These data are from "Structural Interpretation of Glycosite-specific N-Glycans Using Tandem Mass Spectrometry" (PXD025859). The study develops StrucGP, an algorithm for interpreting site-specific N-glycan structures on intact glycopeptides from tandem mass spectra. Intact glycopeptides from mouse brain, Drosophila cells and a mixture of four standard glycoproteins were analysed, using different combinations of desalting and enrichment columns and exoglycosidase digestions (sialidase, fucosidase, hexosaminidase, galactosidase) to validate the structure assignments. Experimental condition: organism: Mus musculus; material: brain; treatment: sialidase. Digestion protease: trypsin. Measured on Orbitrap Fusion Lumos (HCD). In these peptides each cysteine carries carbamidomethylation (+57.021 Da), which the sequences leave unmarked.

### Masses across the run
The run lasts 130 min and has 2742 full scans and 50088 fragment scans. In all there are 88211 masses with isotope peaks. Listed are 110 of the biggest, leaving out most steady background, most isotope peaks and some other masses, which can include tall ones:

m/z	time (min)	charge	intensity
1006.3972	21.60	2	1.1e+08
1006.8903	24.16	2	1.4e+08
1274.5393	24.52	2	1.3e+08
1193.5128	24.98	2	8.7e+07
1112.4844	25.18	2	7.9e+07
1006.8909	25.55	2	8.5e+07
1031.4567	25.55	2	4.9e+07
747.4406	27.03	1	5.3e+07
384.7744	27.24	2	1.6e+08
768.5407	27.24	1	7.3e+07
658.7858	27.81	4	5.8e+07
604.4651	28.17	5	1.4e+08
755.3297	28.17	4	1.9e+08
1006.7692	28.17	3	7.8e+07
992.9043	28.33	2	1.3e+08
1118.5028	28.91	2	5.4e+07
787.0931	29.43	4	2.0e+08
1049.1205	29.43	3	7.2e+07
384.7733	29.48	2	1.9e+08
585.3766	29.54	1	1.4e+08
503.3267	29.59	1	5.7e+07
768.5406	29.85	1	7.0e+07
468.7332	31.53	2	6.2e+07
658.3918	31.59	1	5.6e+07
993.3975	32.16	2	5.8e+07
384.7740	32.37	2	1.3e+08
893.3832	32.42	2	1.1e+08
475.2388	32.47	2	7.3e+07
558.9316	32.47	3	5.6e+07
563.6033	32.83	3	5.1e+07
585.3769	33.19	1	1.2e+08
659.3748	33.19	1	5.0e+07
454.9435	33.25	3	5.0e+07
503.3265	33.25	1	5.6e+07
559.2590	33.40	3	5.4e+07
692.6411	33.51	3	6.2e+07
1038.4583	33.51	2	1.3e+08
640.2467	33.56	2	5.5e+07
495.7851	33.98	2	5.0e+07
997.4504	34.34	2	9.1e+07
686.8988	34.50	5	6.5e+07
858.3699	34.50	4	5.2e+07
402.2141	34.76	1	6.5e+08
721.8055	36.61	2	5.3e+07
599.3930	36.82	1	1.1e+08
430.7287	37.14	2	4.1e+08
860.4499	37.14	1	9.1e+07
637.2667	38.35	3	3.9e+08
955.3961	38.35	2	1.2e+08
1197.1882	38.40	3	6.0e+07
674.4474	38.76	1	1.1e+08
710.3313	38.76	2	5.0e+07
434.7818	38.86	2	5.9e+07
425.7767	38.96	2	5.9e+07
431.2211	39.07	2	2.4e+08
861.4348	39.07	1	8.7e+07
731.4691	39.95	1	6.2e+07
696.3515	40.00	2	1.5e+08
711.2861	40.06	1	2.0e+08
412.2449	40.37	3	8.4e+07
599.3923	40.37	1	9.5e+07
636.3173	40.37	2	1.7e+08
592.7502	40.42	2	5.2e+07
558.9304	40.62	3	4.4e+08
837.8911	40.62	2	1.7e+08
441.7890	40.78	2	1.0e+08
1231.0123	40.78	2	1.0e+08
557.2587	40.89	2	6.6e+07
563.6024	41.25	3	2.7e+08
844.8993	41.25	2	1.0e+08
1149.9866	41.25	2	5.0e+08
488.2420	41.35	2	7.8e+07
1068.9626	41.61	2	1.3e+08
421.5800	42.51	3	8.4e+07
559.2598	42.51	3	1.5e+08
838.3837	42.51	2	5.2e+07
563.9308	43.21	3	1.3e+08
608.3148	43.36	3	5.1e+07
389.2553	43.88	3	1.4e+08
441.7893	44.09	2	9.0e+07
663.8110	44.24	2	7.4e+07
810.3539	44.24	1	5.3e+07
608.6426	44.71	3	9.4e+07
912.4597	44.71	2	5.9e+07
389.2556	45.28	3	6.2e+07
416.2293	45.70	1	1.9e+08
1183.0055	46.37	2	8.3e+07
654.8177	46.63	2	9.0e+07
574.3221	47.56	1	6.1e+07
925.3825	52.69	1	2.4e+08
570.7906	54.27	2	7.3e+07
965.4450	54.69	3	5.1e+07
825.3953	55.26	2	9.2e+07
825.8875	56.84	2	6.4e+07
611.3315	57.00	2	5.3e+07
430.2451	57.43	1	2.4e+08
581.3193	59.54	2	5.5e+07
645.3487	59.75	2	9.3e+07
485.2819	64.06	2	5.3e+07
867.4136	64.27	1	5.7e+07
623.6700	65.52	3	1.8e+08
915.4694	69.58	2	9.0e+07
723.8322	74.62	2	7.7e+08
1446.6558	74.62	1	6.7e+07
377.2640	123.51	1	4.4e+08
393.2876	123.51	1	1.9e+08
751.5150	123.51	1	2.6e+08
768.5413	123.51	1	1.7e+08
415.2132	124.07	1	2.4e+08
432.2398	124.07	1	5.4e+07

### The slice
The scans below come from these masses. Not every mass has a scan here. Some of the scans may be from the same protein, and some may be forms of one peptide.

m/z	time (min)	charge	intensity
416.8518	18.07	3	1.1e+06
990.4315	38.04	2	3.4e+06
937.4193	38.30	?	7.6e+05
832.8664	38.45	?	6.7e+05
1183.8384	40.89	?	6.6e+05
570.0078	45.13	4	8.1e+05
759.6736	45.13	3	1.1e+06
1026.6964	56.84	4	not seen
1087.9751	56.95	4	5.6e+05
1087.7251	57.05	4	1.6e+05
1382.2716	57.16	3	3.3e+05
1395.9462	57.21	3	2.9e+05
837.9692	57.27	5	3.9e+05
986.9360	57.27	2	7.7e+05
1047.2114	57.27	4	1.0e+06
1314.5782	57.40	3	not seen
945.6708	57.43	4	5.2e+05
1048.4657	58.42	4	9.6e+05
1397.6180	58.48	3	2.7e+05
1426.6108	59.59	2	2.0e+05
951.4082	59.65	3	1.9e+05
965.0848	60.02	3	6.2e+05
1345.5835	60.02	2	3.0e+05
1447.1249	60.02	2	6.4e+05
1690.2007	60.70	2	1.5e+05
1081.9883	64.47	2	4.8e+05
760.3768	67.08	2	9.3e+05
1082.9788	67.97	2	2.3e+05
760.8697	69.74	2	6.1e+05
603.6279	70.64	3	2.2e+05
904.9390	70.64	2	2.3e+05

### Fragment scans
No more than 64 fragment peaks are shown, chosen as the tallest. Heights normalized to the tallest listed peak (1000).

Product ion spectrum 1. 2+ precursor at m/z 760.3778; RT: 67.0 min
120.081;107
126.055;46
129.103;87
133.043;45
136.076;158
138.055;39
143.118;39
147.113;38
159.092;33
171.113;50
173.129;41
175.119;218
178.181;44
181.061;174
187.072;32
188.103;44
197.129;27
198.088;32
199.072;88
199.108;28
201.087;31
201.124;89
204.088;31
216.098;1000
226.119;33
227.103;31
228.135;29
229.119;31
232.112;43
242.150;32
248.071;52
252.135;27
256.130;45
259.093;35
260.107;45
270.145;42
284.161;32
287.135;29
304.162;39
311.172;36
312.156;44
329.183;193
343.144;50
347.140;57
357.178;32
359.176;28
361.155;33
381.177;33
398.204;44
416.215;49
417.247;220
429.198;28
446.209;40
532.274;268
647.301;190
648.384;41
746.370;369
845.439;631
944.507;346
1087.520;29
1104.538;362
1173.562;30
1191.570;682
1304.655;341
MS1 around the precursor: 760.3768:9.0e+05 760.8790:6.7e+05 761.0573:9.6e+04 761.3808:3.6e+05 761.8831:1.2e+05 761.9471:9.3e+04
Peak annotations: 175.119 (y1) | 304.162 (y2) | 417.247 (y3) | 532.274 (y4) | 647.301 (y5) | 746.370 (y6) | 845.439 (y7) | 944.507 (y8) | 1104.538 (y9) | 1191.570 (y10) | 1304.655 (y11) | 216.098 (b2) | 329.183 (b3) | 416.215 (b4) | 287.135 (y2-NH3) | 1087.520 (y9-NH3) | 1173.562 (y10-H2O) | 198.088 (b2-H2O) | 199.072 (b2-NH3) | 311.172 (b3-H2O) | 312.156 (b3-NH3) | 398.204 (b4-H2O) | 188.103 (a2) | 173.129 (internal-LS-CO) | 201.124 (internal-LS) | 229.119 (internal-DI) | 232.112 (internal-CV-CO) | 242.150 (internal-QL) | 248.071 (internal-SC) | 260.107 (internal-CV) | 343.144 (internal-LSC-H2O) | 347.140 (internal-SCV) | 359.176 (internal-CVV) | 361.155 (internal-LSC) | 429.198 (internal-VVDD) | 446.209 (internal-SCVV) | 133.043 (immonium C(cam))
Top hit: SQLSCVVVDDIER
Probability correct: 99%

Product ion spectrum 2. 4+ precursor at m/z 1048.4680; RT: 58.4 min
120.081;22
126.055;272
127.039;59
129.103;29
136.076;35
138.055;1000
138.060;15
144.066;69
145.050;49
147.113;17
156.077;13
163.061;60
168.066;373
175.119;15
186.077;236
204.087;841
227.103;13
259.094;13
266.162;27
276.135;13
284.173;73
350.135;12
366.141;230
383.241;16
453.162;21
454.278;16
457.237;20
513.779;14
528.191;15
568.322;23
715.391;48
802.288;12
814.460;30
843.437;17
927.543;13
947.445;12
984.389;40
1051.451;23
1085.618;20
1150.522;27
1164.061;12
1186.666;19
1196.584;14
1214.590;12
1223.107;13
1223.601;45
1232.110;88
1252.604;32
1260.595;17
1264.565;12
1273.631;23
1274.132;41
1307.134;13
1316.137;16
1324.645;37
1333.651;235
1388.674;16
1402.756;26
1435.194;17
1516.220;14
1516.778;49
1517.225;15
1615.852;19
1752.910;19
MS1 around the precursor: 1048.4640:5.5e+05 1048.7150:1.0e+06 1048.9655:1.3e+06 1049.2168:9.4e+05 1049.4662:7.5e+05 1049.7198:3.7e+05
Peak annotations: 147.113 (y1) | 284.173 (y2) | 383.241 (y3) | 454.278 (y4) | 568.322 (y5) | 715.391 (y6) | 814.460 (y7) | 927.543 (y8) | 1085.618 (y10) | 1186.666 (y11) | 1516.778 (y14) | 1615.852 (y15) | 1752.910 (y16) | 276.135 (b2) | 947.445 (b8) | 129.103 (y1-H2O) | 266.162 (y2-H2O) | 138.055 (HexNAc fragment oxonium) | 144.066 (HexNAc fragment oxonium) | 168.066 (HexNAc-2H2O oxonium) | 186.077 (HexNAc-H2O oxonium) | 204.087 (HexNAc oxonium) | 366.141 (HexHexNAc oxonium) | 528.191 (Hex2HexNAc oxonium) | 1232.110 (Y0^2+) | 1333.651 (Y1^2+) | 1435.194 (Y2^2+) | 1516.220 (Y3^2+) | 120.081 (immonium F)
Top hit: FQNSSFHVNSETGTLVFNAVHK plus an N-glycan near 1728 Da; its composition is open
Probability correct: 90%

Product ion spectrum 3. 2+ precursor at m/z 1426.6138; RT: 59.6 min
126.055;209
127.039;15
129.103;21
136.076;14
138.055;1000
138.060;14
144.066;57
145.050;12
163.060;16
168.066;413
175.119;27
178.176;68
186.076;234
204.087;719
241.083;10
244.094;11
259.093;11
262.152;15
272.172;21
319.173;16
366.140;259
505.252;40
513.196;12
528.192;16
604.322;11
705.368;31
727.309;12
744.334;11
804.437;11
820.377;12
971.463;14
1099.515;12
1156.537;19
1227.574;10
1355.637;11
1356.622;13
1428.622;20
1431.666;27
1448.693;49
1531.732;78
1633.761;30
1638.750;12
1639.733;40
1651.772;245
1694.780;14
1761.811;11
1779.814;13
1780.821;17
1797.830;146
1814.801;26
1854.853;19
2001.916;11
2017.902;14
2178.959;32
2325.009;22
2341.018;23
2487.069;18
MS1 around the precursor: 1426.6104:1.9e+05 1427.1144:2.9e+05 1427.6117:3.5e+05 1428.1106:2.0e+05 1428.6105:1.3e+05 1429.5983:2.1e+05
Peak annotations: 175.119 (y1) | 262.152 (y2) | 319.173 (y3) | 505.252 (y4) | 604.322 (y5) | 705.368 (y6) | 804.437 (y7) | 744.334 (b6) | 727.309 (b6-NH3) | 138.055 (HexNAc fragment oxonium) | 144.066 (HexNAc fragment oxonium) | 168.066 (HexNAc-2H2O oxonium) | 186.076 (HexNAc-H2O oxonium) | 204.087 (HexNAc oxonium) | 366.140 (HexHexNAc oxonium) | 528.192 (Hex2HexNAc oxonium) | 1448.693 (Y0) | 1651.772 (Y1) | 1797.830 (Y1+Fuc) | 1854.853 (Y2) | 2178.959 (Y4) | 2341.018 (Y5)
Top hit: ETWNNVTVWGSR with an N-glycan of about 1404 Da, composition not settled
Probability correct: 90%

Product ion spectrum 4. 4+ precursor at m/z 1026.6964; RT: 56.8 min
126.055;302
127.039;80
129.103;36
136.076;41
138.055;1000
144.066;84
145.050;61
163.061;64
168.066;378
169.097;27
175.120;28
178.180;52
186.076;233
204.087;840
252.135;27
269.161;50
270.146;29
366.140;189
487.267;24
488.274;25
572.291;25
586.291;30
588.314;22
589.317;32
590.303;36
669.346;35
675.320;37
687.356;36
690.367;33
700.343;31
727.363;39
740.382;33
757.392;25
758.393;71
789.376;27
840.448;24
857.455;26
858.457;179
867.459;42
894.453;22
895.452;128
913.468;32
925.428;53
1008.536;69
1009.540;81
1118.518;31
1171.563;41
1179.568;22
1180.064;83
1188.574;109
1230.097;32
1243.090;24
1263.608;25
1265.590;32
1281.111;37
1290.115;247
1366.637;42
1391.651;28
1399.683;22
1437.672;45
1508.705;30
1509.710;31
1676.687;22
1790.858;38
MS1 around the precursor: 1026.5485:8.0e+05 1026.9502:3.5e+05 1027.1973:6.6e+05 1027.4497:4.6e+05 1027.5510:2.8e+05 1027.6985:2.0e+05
Peak annotations: 586.291 (y5) | 925.428 (b8) | 1171.563 (b10) | 1399.683 (b12) | 700.343 (b12^2+) | 1790.858 (b15) | 129.103 (y1-H2O) | 1188.574 (y10-NH3) | 138.055 (HexNAc fragment oxonium) | 144.066 (HexNAc fragment oxonium) | 168.066 (HexNAc-2H2O oxonium) | 186.076 (HexNAc-H2O oxonium) | 204.087 (HexNAc oxonium) | 366.140 (HexHexNAc oxonium) | 1290.115 (Y1^2+) | 1391.651 (Y2^2+) | 136.076 (immonium Y)
Top hit: HNFRPGTDFVVEYIDSNHTK with an N-glycan of about 1728 Da, composition not settled
Probability correct: 90%

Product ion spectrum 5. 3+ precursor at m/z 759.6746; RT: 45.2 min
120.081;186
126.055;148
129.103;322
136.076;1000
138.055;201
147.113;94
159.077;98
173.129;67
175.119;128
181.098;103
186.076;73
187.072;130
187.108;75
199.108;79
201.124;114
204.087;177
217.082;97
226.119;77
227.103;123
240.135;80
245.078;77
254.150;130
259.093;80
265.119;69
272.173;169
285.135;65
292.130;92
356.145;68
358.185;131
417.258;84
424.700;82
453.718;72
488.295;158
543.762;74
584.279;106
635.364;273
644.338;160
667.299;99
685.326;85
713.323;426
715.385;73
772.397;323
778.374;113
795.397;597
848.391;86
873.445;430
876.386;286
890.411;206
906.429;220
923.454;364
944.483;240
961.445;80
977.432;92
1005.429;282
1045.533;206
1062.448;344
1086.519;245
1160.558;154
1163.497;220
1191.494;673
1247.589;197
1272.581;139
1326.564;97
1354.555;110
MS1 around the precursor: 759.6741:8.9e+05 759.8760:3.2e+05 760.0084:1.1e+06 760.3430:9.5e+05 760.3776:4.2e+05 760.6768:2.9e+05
Peak annotations: 147.113 (y1) | 417.258 (y3) | 488.295 (y4) | 635.364 (y5) | 795.397 (y6) | 923.454 (y7) | 1086.519 (y8) | 543.762 (y8^2+) | 1272.581 (y10) | 358.185 (b4) | 584.279 (b6) | 713.323 (b7) | 876.386 (b8) | 1005.429 (b9) | 1062.448 (b10) | 1191.494 (b11) | 1354.555 (b12) | 129.103 (y1-H2O) | 778.374 (y6-NH3) | 906.429 (y7-NH3) | 453.718 (y7-NH3^2+) | 685.326 (a7) | 848.391 (a8) | 977.432 (a9) | 1163.497 (a11) | 1326.564 (a12) | 159.077 (internal-EG-CO) | 187.072 (internal-EG) | 199.108 (internal-PE-CO) | 227.103 (internal-PE) | 259.093 (internal-EE) | 292.130 (internal-YQ) | 356.145 (internal-PEE) | 120.081 (immonium F) | 136.076 (immonium Y)
Top hit: SGGRPEEYEGEYQCFARNK
Probability correct: 99%

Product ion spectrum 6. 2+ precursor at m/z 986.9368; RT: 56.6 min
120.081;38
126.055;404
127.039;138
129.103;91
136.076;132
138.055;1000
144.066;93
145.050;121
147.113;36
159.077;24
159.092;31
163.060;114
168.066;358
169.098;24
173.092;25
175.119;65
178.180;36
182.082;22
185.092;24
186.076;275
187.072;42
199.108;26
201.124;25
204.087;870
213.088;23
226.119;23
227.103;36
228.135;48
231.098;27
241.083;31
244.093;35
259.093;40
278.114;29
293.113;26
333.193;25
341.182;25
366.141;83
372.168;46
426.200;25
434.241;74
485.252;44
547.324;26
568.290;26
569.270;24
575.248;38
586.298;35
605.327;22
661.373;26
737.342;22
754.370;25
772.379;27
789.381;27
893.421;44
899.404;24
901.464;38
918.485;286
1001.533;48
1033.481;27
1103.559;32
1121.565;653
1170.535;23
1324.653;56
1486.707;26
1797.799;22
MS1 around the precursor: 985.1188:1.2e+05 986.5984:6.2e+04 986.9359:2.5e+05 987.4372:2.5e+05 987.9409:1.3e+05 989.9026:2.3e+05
Peak annotations: 147.113 (y1) | 333.193 (y2) | 434.241 (y3) | 547.324 (y4) | 661.373 (y5) | 372.168 (b3) | 485.252 (b4) | 586.298 (b5) | 772.379 (b6) | 129.103 (y1-H2O) | 568.290 (b5-H2O) | 569.270 (b5-NH3) | 754.370 (b6-H2O) | 138.055 (HexNAc fragment oxonium) | 144.066 (HexNAc fragment oxonium) | 168.066 (HexNAc-2H2O oxonium) | 186.076 (HexNAc-H2O oxonium) | 204.087 (HexNAc oxonium) | 366.141 (HexHexNAc oxonium) | 918.485 (Y0) | 1121.565 (Y1) | 1324.653 (Y2) | 1486.707 (Y3) | 228.135 (internal-NI) | 159.092 (immonium W)
Top hit: WAN[Glycan:HexNAc2Hex4]ITWK
Probability correct: 90%

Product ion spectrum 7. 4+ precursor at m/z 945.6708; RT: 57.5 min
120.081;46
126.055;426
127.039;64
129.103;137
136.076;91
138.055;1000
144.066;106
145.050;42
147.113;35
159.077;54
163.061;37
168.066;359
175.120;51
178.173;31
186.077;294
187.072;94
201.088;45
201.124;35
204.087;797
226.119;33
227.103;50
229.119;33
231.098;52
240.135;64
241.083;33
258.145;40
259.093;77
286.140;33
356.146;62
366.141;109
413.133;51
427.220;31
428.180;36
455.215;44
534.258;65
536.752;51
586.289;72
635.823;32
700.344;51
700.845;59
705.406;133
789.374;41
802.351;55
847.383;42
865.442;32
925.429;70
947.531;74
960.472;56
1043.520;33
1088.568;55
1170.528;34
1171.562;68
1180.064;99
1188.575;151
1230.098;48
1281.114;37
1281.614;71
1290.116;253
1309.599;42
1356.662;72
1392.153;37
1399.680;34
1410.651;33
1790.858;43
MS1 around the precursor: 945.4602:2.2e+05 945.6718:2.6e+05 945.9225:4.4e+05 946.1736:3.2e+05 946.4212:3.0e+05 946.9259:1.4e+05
Peak annotations: nothing assigned
Top hit: unknown

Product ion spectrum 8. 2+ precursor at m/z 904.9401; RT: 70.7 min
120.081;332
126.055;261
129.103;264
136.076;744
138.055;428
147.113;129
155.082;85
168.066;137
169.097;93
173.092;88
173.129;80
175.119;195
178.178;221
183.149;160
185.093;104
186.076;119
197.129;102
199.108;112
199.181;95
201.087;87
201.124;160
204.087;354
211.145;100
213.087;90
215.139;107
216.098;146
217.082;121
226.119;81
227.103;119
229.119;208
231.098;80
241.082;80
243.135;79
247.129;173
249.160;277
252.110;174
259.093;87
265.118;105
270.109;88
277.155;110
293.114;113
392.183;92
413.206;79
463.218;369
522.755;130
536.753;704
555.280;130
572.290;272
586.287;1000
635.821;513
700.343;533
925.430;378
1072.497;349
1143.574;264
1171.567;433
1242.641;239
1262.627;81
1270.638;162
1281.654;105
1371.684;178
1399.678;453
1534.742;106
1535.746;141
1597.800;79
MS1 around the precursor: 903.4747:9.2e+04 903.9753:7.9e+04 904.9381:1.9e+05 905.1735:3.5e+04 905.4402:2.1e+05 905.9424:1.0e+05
Peak annotations: 247.129 (y2) | 252.110 (b2) | 555.280 (b4) | 925.430 (b8) | 463.218 (b8^2+) | 1072.497 (b9) | 536.753 (b9^2+) | 1171.567 (b10) | 586.287 (b10^2+) | 1270.638 (b11) | 635.821 (b11^2+) | 1399.678 (b12) | 700.343 (b12^2+) | 229.119 (y2-H2O) | 392.183 (y3-H2O) | 1143.574 (a10) | 1242.641 (a11) | 1371.684 (a12) | 155.082 (internal-PG) | 217.082 (internal-TD) | 249.160 (internal-YI-CO) | 265.118 (internal-EY-CO) | 277.155 (internal-YI) | 293.114 (internal-EY) | 120.081 (immonium F) | 136.076 (immonium Y)
Top hit: HNFRPGTDFVVEYID
Probability correct: 99%

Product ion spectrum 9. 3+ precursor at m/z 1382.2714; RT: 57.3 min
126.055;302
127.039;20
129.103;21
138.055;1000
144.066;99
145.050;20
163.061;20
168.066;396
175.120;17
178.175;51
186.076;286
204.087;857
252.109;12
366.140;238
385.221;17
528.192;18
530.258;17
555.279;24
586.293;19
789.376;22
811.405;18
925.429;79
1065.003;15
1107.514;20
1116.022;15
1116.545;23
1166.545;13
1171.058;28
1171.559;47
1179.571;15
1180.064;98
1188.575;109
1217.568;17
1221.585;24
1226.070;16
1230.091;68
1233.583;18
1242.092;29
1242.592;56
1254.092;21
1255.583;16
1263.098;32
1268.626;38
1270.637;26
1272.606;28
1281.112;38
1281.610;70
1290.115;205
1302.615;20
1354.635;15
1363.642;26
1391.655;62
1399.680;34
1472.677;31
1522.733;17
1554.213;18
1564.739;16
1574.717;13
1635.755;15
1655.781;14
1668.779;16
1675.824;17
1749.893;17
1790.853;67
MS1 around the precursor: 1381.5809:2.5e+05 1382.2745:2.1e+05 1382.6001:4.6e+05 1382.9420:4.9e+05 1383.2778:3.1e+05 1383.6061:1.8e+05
Peak annotations: 385.221 (y3) | 586.293 (y5) | 252.109 (b2) | 555.279 (b4) | 925.429 (b8) | 1171.559 (b10) | 1270.637 (b11) | 1399.680 (b12) | 1675.824 (b14) | 1790.853 (b15) | 1065.003 (b18^2+) | 129.103 (y1-H2O) | 138.055 (HexNAc fragment oxonium) | 144.066 (HexNAc fragment oxonium) | 168.066 (HexNAc-2H2O oxonium) | 186.076 (HexNAc-H2O oxonium) | 204.087 (HexNAc oxonium) | 366.140 (HexHexNAc oxonium) | 528.192 (Hex2HexNAc oxonium) | 1290.115 (Y1^2+) | 1391.655 (Y2^2+) | 1472.677 (Y3^2+)
Top hit: HNFRPGTDFVVEYIDSN[Glycan:HexNAc4Hex5Fuc1]HTK
Probability correct: 90%

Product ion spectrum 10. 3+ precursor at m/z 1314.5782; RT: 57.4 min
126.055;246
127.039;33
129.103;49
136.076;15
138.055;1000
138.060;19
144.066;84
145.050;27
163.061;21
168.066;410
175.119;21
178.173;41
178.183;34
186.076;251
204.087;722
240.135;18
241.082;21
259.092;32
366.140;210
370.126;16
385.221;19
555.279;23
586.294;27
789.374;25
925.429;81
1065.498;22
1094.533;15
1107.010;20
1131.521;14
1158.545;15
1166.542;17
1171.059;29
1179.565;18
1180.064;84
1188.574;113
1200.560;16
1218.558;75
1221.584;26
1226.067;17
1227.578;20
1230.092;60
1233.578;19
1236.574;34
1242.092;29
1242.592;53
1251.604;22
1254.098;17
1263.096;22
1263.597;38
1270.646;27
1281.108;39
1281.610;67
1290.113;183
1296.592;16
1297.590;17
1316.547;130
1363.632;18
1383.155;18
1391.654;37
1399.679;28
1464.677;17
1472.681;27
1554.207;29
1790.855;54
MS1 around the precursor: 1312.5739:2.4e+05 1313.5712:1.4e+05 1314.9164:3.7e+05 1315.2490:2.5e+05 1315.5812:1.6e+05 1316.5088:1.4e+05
Peak annotations: 385.221 (y3) | 586.294 (y5) | 555.279 (b4) | 925.429 (b8) | 1270.646 (b11) | 1399.679 (b12) | 1790.855 (b15) | 129.103 (y1-H2O) | 1107.010 (b19-NH3^2+) | 138.055 (HexNAc fragment oxonium) | 144.066 (HexNAc fragment oxonium) | 168.066 (HexNAc-2H2O oxonium) | 186.076 (HexNAc-H2O oxonium) | 204.087 (HexNAc oxonium) | 366.140 (HexHexNAc oxonium) | 1290.113 (Y1^2+) | 1391.654 (Y2^2+) | 1464.677 (Y2+Fuc^2+) | 1472.681 (Y3^2+) | 136.076 (immonium Y)
Top hit: HNFRPGTDFVVEYIDSNHTK, glycosylated (about 1566 Da of glycan, composition uncertain)
Probability correct: 90%

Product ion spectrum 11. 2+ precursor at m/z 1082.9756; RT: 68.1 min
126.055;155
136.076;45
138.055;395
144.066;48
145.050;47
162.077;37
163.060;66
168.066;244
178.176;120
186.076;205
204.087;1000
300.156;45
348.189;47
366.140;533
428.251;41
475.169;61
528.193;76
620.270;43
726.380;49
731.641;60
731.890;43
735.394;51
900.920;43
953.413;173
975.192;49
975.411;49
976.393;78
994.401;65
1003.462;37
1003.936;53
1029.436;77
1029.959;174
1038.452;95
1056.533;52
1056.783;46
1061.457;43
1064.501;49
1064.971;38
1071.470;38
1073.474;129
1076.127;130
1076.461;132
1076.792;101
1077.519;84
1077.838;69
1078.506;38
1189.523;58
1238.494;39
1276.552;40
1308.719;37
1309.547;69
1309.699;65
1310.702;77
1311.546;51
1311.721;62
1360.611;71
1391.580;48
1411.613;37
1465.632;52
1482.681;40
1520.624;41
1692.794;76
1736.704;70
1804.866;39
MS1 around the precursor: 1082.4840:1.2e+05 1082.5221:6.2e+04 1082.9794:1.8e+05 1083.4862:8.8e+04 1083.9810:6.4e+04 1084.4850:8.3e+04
Peak annotations: 1003.462 (y8) | 1189.523 (y10) | 1276.552 (y11) | 1391.580 (y12) | 1520.624 (y13) | 1736.704 (y15) | 428.251 (b4) | 1073.474 (prec-H2O^2+) | 136.076 (immonium Y)
Top hit: ITNVSEEDSGEYFCLASN[Deamidated]K isolated at M+1
Probability correct: 70%

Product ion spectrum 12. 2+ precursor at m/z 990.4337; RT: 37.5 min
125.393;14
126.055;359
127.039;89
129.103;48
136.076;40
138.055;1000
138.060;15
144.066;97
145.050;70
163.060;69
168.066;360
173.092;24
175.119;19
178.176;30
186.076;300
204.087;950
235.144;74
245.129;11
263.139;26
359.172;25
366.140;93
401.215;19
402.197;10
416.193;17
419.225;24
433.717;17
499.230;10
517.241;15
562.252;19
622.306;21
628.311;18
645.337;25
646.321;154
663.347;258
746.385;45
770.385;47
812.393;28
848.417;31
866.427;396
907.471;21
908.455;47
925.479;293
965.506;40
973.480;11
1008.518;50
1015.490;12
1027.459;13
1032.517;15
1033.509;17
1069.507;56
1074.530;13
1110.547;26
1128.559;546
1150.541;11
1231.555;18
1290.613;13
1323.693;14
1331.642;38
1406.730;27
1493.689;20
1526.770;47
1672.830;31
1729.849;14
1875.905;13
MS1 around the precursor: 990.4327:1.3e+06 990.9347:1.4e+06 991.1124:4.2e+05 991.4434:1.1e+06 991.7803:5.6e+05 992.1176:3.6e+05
Peak annotations: 419.225 (y4) | 663.347 (y6) | 263.139 (b2) | 129.103 (y1-H2O) | 401.215 (y4-H2O) | 402.197 (y4-NH3) | 645.337 (y6-H2O) | 646.321 (y6-NH3) | 245.129 (b2-H2O) | 235.144 (a2) | 138.055 (HexNAc fragment oxonium) | 144.066 (HexNAc fragment oxonium) | 168.066 (HexNAc-2H2O oxonium) | 186.076 (HexNAc-H2O oxonium) | 204.087 (HexNAc oxonium) | 366.140 (HexHexNAc oxonium) | 925.479 (Y0) | 1128.559 (Y1) | 1331.642 (Y2) | 1493.689 (Y3) | 359.172 (internal-PFN) | 416.193 (internal-PFNG) | 517.241 (internal-PFNGT) | 136.076 (immonium Y)
Top hit: YVPFN[Glycan:HexNAc2Hex4]GTK
Probability correct: 90%

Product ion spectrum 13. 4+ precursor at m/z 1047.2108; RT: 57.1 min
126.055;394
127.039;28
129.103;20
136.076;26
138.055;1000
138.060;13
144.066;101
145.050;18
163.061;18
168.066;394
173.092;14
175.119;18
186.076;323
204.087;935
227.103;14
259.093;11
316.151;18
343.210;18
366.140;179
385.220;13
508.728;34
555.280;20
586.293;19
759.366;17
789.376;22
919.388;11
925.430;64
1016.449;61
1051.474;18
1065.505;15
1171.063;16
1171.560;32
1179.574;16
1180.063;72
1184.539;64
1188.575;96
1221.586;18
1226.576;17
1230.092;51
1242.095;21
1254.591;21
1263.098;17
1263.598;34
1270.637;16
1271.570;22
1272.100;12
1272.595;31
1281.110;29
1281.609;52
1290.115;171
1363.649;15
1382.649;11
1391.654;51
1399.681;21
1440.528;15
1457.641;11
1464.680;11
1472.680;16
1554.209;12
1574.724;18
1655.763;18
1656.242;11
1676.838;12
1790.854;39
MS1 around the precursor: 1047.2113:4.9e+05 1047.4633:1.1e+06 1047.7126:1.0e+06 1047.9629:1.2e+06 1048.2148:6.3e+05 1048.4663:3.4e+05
Peak annotations: 385.220 (y3) | 586.293 (y5) | 555.280 (b4) | 925.430 (b8) | 1171.560 (b10) | 1270.637 (b11) | 1399.681 (b12) | 1790.854 (b15) | 129.103 (y1-H2O) | 1382.649 (b12-NH3) | 138.055 (HexNAc fragment oxonium) | 144.066 (HexNAc fragment oxonium) | 168.066 (HexNAc-2H2O oxonium) | 186.076 (HexNAc-H2O oxonium) | 204.087 (HexNAc oxonium) | 366.140 (HexHexNAc oxonium) | 1290.115 (Y1^2+) | 1391.654 (Y2^2+) | 1464.680 (Y2+Fuc^2+) | 1472.680 (Y3^2+) | 316.151 (internal-IDS) | 136.076 (immonium Y)
Top hit: HNFRPGTDFVVEYIDSNHTK carrying about 1810 Da of N-glycan of unsettled composition
Probability correct: 90%

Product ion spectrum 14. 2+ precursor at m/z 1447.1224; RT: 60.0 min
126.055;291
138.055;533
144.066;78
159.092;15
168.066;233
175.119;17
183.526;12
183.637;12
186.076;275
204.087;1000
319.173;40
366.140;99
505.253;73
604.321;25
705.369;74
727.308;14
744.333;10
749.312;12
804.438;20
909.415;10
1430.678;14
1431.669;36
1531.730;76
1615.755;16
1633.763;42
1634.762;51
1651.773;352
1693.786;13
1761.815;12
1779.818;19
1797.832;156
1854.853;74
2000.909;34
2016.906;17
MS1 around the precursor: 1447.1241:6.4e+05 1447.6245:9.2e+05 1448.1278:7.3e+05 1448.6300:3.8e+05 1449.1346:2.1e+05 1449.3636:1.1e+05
Peak annotations: 175.119 (y1) | 319.173 (y3) | 505.253 (y4) | 604.321 (y5) | 705.369 (y6) | 804.438 (y7) | 744.333 (b6) | 727.308 (b6-NH3) | 138.055 (HexNAc fragment oxonium) | 144.066 (HexNAc fragment oxonium) | 168.066 (HexNAc-2H2O oxonium) | 186.076 (HexNAc-H2O oxonium) | 204.087 (HexNAc oxonium) | 366.140 (HexHexNAc oxonium) | 1651.773 (Y1) | 1797.832 (Y1+Fuc) | 1854.853 (Y2) | 2000.909 (Y2+Fuc) | 2016.906 (Y3) | 159.092 (immonium W)
Top hit: ETWNN[Glycan:HexNAc4Hex3Fuc1]VTVWGSR
Probability correct: 90%

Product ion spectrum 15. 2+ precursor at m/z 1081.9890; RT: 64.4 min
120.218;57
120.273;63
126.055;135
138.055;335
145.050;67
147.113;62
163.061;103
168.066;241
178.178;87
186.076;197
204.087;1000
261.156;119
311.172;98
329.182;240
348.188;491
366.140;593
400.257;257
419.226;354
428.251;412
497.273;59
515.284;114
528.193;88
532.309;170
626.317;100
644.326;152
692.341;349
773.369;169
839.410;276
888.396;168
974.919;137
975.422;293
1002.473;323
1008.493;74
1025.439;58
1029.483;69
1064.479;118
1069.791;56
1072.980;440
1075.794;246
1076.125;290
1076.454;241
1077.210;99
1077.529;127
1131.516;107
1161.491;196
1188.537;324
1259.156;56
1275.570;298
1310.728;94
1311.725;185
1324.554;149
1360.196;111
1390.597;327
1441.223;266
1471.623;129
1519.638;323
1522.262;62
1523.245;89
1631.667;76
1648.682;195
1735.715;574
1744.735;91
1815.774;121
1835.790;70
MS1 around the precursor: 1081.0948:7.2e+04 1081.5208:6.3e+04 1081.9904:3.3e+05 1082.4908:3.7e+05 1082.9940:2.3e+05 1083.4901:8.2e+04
Peak annotations: 147.113 (y1) | 261.156 (y2) | 348.188 (y3) | 419.226 (y4) | 532.309 (y5) | 692.341 (y6) | 839.410 (y7) | 1002.473 (y8) | 1131.516 (y9) | 1188.537 (y10) | 1275.570 (y11) | 1390.597 (y12) | 1519.638 (y13) | 1648.682 (y14) | 1735.715 (y15) | 974.919 (y17^2+) | 1025.439 (y18^2+) | 329.182 (b3) | 428.251 (b4) | 515.284 (b5) | 644.326 (b6) | 773.369 (b7) | 888.396 (b8) | 975.422 (b9) | 1161.491 (b11) | 1324.554 (b12) | 1471.623 (b13) | 1631.667 (b14) | 1744.735 (b15) | 1815.774 (b16) | 311.172 (b3-H2O) | 497.273 (b5-H2O) | 626.317 (b6-H2O) | 400.257 (a4) | 1072.980 (prec-H2O^2+)
Top hit: ITNVSEEDSGEYFCLASNK
Probability correct: 99%

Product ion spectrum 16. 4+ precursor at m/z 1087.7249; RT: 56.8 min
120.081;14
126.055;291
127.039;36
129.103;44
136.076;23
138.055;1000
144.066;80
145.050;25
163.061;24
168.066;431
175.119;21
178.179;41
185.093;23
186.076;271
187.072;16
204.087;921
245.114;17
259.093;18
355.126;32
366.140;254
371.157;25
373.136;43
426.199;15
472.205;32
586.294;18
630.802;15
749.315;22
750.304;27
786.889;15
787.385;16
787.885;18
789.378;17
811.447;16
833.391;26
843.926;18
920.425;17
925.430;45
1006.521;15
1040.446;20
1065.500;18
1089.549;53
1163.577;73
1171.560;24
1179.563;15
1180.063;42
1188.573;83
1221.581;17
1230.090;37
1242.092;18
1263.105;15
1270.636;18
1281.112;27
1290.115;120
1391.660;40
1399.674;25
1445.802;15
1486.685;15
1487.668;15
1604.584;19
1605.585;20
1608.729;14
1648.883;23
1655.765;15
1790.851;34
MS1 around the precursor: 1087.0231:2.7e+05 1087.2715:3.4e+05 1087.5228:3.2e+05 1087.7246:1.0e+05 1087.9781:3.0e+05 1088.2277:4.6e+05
Peak annotations: 586.294 (y5) | 925.430 (b8) | 1171.560 (b10) | 1270.636 (b11) | 1399.674 (b12) | 1790.851 (b15) | 129.103 (y1-H2O) | 138.055 (HexNAc fragment oxonium) | 144.066 (HexNAc fragment oxonium) | 168.066 (HexNAc-2H2O oxonium) | 186.076 (HexNAc-H2O oxonium) | 204.087 (HexNAc oxonium) | 366.140 (HexHexNAc oxonium) | 1290.115 (Y1^2+) | 1391.660 (Y2^2+) | 371.157 (internal-PGTD) | 120.081 (immonium F) | 136.076 (immonium Y)
Top hit: HNFRPGTDFVVEYIDSNHTK with an N-glycan of about 1972 Da, composition not settled
Probability correct: 90%

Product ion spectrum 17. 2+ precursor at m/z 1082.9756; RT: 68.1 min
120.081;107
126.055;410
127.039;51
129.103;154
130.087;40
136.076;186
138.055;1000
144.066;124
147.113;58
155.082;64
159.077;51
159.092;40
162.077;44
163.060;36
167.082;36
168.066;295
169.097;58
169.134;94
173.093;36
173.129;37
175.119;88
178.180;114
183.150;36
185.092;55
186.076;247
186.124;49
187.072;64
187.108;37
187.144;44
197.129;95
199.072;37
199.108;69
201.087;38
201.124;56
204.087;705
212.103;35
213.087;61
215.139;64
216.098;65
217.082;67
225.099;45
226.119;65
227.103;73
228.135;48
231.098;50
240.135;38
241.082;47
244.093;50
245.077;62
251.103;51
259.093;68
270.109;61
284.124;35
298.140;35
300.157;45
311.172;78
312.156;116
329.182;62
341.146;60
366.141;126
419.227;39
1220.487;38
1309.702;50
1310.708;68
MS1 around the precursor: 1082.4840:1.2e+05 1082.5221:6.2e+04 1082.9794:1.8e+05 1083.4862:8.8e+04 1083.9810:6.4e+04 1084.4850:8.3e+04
Peak annotations: nothing assigned
Top hit: unassigned

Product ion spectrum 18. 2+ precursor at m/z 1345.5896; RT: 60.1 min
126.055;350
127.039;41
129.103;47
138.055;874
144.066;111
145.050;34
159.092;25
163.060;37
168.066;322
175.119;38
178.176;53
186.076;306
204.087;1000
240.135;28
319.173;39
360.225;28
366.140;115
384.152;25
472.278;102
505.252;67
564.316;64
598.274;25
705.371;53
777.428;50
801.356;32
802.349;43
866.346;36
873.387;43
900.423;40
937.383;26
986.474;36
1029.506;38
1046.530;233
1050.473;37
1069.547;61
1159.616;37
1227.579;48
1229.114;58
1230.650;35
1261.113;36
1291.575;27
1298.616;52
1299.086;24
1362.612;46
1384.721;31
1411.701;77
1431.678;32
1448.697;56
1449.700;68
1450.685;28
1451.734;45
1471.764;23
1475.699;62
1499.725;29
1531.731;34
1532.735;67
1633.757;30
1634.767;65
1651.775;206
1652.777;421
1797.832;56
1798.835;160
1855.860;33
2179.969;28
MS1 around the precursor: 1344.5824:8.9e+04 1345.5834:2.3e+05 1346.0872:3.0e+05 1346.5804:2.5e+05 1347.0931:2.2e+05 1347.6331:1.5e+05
Peak annotations: 175.119 (y1) | 319.173 (y3) | 505.252 (y4) | 705.371 (y6) | 138.055 (HexNAc fragment oxonium) | 144.066 (HexNAc fragment oxonium) | 168.066 (HexNAc-2H2O oxonium) | 186.076 (HexNAc-H2O oxonium) | 204.087 (HexNAc oxonium) | 366.140 (HexHexNAc oxonium) | 1448.697 (Y0) | 1651.775 (Y1) | 1797.832 (Y1+Fuc) | 159.092 (immonium W) | 1449.700 (Y0 isotope)
Top hit: ETWNNVTVWGSR plus an N-glycan near 1241 Da; its composition is open
Probability correct: 90%

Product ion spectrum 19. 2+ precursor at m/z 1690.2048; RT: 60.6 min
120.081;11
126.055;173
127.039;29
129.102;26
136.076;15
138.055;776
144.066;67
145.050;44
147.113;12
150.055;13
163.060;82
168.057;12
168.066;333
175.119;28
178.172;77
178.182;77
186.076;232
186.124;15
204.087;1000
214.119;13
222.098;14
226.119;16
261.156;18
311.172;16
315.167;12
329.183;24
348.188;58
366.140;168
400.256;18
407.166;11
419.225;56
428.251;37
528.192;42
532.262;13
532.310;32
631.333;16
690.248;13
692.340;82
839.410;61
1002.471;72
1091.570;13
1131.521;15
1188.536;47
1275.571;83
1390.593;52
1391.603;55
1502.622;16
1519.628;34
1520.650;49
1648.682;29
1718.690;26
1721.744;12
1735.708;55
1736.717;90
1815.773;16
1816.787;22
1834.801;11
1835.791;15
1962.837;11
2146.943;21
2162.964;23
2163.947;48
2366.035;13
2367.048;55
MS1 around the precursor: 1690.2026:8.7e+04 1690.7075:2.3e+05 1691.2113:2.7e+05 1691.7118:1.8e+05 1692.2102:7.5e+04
Peak annotations: 147.113 (y1) | 261.156 (y2) | 348.188 (y3) | 419.225 (y4) | 532.310 (y5) | 692.340 (y6) | 839.410 (y7) | 1002.471 (y8) | 1131.521 (y9) | 1188.536 (y10) | 1275.571 (y11) | 1390.593 (y12) | 1519.628 (y13) | 1648.682 (y14) | 1735.708 (y15) | 329.183 (b3) | 428.251 (b4) | 1815.773 (b16) | 129.102 (y1-H2O) | 1502.622 (y13-NH3) | 1718.690 (y15-NH3) | 311.172 (b3-H2O) | 400.256 (a4) | 138.055 (HexNAc fragment oxonium) | 144.066 (HexNAc fragment oxonium) | 168.066 (HexNAc-2H2O oxonium) | 186.076 (HexNAc-H2O oxonium) | 204.087 (HexNAc oxonium) | 366.140 (HexHexNAc oxonium) | 528.192 (Hex2HexNAc oxonium) | 2162.964 (Y0) | 2366.035 (Y1) | 186.124 (internal-NV-CO) | 214.119 (internal-NV) | 315.167 (internal-TNV) | 120.081 (immonium F) | 136.076 (immonium Y) | 1391.603 (y12 isotope) | 1736.717 (y15 isotope) | 1816.787 (b16 isotope)
Top hit: ITNVSEEDSGEYFCLASNK plus an N-glycan near 1216 Da; its composition is open
Probability correct: 90%

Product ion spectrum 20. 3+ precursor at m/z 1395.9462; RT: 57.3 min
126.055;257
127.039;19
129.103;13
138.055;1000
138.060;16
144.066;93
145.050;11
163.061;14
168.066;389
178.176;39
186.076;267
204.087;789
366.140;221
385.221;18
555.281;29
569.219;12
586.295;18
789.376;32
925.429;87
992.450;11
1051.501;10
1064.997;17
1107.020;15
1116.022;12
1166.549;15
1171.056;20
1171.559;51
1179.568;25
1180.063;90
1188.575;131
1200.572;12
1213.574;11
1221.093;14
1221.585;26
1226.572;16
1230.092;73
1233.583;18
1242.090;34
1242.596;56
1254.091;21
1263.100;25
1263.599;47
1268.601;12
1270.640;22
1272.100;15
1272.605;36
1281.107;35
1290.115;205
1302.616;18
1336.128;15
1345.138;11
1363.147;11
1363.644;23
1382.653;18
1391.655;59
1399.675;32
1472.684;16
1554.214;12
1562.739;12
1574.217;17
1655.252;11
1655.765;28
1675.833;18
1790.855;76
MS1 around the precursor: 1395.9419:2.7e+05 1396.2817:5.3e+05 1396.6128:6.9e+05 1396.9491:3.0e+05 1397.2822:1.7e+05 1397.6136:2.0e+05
Peak annotations: 385.221 (y3) | 586.295 (y5) | 555.281 (b4) | 925.429 (b8) | 1171.559 (b10) | 1270.640 (b11) | 1399.675 (b12) | 1562.739 (b13) | 1675.833 (b14) | 1790.855 (b15) | 1064.997 (b18^2+) | 129.103 (y1-H2O) | 1382.653 (b12-NH3) | 1107.020 (b19-NH3^2+) | 138.055 (HexNAc fragment oxonium) | 144.066 (HexNAc fragment oxonium) | 168.066 (HexNAc-2H2O oxonium) | 186.076 (HexNAc-H2O oxonium) | 204.087 (HexNAc oxonium) | 366.140 (HexHexNAc oxonium) | 1290.115 (Y1^2+) | 1363.147 (Y1+Fuc^2+) | 1391.655 (Y2^2+) | 1472.684 (Y3^2+) | 1363.644 (Y1+Fuc^2+ isotope)
Top hit: HNFRPGTDFVVEYIDSN[Glycan:HexNAc5Hex4Fuc1]HTK
Probability correct: 90%

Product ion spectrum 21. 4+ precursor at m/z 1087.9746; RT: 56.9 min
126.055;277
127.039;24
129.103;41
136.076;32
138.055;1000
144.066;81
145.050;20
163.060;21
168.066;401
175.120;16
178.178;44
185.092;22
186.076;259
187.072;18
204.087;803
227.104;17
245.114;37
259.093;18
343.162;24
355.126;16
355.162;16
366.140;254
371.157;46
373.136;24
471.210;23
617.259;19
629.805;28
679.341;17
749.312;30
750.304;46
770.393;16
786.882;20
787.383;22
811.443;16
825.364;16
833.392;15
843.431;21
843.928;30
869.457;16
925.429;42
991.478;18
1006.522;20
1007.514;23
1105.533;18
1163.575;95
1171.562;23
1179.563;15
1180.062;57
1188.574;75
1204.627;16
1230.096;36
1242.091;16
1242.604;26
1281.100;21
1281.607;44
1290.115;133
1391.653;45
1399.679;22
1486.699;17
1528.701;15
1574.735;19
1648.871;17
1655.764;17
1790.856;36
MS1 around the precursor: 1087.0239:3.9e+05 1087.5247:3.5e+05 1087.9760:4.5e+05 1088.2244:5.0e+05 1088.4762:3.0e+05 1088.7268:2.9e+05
Peak annotations: 925.429 (b8) | 1171.562 (b10) | 1399.679 (b12) | 1790.856 (b15) | 129.103 (y1-H2O) | 1188.574 (y10-NH3) | 138.055 (HexNAc fragment oxonium) | 144.066 (HexNAc fragment oxonium) | 168.066 (HexNAc-2H2O oxonium) | 186.076 (HexNAc-H2O oxonium) | 204.087 (HexNAc oxonium) | 366.140 (HexHexNAc oxonium) | 1290.115 (Y1^2+) | 1391.653 (Y2^2+) | 371.157 (internal-PGTD) | 136.076 (immonium Y)
Top hit: HNFRPGTDFVVEYIDSNHTK, glycosylated (about 1972 Da of glycan, composition uncertain), taking the precursor as the M+1 isotope peak
Probability correct: 90%

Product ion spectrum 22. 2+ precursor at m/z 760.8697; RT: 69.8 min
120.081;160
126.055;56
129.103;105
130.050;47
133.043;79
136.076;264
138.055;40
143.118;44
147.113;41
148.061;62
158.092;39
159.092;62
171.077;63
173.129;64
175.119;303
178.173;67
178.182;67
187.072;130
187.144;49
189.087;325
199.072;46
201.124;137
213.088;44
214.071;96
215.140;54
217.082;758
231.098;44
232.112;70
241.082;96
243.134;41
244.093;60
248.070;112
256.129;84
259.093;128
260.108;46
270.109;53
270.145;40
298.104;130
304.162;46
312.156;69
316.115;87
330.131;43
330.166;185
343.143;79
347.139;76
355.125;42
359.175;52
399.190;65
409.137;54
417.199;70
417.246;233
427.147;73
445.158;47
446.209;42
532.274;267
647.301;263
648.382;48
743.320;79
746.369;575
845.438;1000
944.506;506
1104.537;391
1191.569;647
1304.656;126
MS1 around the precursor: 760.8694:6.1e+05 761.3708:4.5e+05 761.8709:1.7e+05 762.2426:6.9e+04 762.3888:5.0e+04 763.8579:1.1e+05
Against scan 1, the neutral mass is about 0.98 Da heavier. The peaks in common include that scan's y4, y5, y6, y7, y8, y9, y10 and y11. Moved by the same mass: scan 1's b2 to 217.082, b3 to 330.166, b4 to 417.199.
Peak annotations: 175.119 (y1) | 304.162 (y2) | 417.246 (y3) | 532.274 (y4) | 647.301 (y5) | 746.369 (y6) | 845.438 (y7) | 944.506 (y8) | 1104.537 (y9) | 1191.569 (y10) | 1304.656 (y11) | 217.082 (b2) | 330.166 (b3) | 417.199 (b4) | 158.092 (y1-NH3) | 199.072 (b2-H2O) | 312.156 (b3-H2O) | 399.190 (b4-H2O) | 189.087 (a2) | 173.129 (internal-LS-CO) | 201.124 (internal-LS) | 215.140 (internal-Q[Deamidated]L-CO) | 232.112 (internal-CV-CO) | 243.134 (internal-Q[Deamidated]L) | 248.070 (internal-SC) | 260.108 (internal-CV) | 330.131 (internal-VDD) | 347.139 (internal-SCV) | 359.175 (internal-CVV) | 446.209 (internal-SCVV) | 133.043 (immonium C(cam))
Top hit: SQ[Deamidated]LSCVVVDDIER
Probability correct: 98%

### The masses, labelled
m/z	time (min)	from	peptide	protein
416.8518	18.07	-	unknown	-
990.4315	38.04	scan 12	YVPFN[Glycan:HexNAc2Hex4]GTK	Nfasc
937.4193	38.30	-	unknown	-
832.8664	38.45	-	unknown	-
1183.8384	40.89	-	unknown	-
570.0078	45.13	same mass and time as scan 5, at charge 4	SGGRPEEYEGEYQCFARNK	Nfasc
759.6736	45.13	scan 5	SGGRPEEYEGEYQCFARNK	Nfasc
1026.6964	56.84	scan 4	HNFRPGTDFVVEYIDSNHTK plus an N-glycan near 1728 Da; its composition is open	Nfasc
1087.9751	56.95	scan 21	HNFRPGTDFVVEYIDSNHTK with an N-glycan of about 1972 Da, composition not settled, taking the precursor as the M+1 isotope peak	Nfasc
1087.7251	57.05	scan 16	HNFRPGTDFVVEYIDSNHTK with an N-glycan of about 1972 Da, composition not settled	Nfasc
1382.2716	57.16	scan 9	HNFRPGTDFVVEYIDSN[Glycan:HexNAc4Hex5Fuc1]HTK	Nfasc
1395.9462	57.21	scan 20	HNFRPGTDFVVEYIDSN[Glycan:HexNAc5Hex4Fuc1]HTK	Nfasc
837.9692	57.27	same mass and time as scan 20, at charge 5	HNFRPGTDFVVEYIDSN[Glycan:HexNAc5Hex4Fuc1]HTK	Nfasc
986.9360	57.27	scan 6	WAN[Glycan:HexNAc2Hex4]ITWK	Nfasc
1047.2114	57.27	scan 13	HNFRPGTDFVVEYIDSNHTK plus an N-glycan near 1810 Da; its composition is open	Nfasc
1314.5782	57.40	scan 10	HNFRPGTDFVVEYIDSNHTK carrying about 1566 Da of N-glycan of unsettled composition	Nfasc
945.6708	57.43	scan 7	unknown	-
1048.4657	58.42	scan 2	FQNSSFHVNSETGTLVFNAVHK plus an N-glycan near 1728 Da; its composition is open	Jam3
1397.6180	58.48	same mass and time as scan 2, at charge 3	FQNSSFHVNSETGTLVFNAVHK plus an N-glycan near 1728 Da; its composition is open	Jam3
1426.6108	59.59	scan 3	ETWNNVTVWGSR, glycosylated (about 1404 Da of glycan, composition uncertain)	Nfasc
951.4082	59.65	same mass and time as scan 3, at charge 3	ETWNNVTVWGSR, glycosylated (about 1404 Da of glycan, composition uncertain)	Nfasc
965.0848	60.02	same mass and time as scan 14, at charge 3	ETWNN[Glycan:HexNAc4Hex3Fuc1]VTVWGSR	Nfasc
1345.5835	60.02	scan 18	ETWNNVTVWGSR, glycosylated (about 1241 Da of glycan, composition uncertain)	Nfasc
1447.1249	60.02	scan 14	ETWNN[Glycan:HexNAc4Hex3Fuc1]VTVWGSR	Nfasc
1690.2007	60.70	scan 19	ITNVSEEDSGEYFCLASNK with an N-glycan of about 1216 Da, composition not settled	Nfasc
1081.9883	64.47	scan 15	ITNVSEEDSGEYFCLASNK	Nfasc
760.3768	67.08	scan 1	SQLSCVVVDDIER	Nsf
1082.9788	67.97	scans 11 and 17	ITNVSEEDSGEYFCLASN[Deamidated]K isolated at M+1 (uncertain)	Nfasc, if the peptide is right
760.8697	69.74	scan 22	SQ[Deamidated]LSCVVVDDIER	Nsf
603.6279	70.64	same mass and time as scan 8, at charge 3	HNFRPGTDFVVEYID	Nfasc
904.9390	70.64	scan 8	HNFRPGTDFVVEYID	Nfasc

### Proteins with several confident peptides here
- Scans 3, 4, 5, 6, 8, 9, 10, 12, 13, 14, 15, 16, 18, 19, 20 and 21: 7 peptides of Neurofascin (Nfasc, Q810U3). These scans cover residues 105-123, 303-321, 774-785, 862-869 and 1024-1050 of its 1240 residues. Scan 11 may belong here too.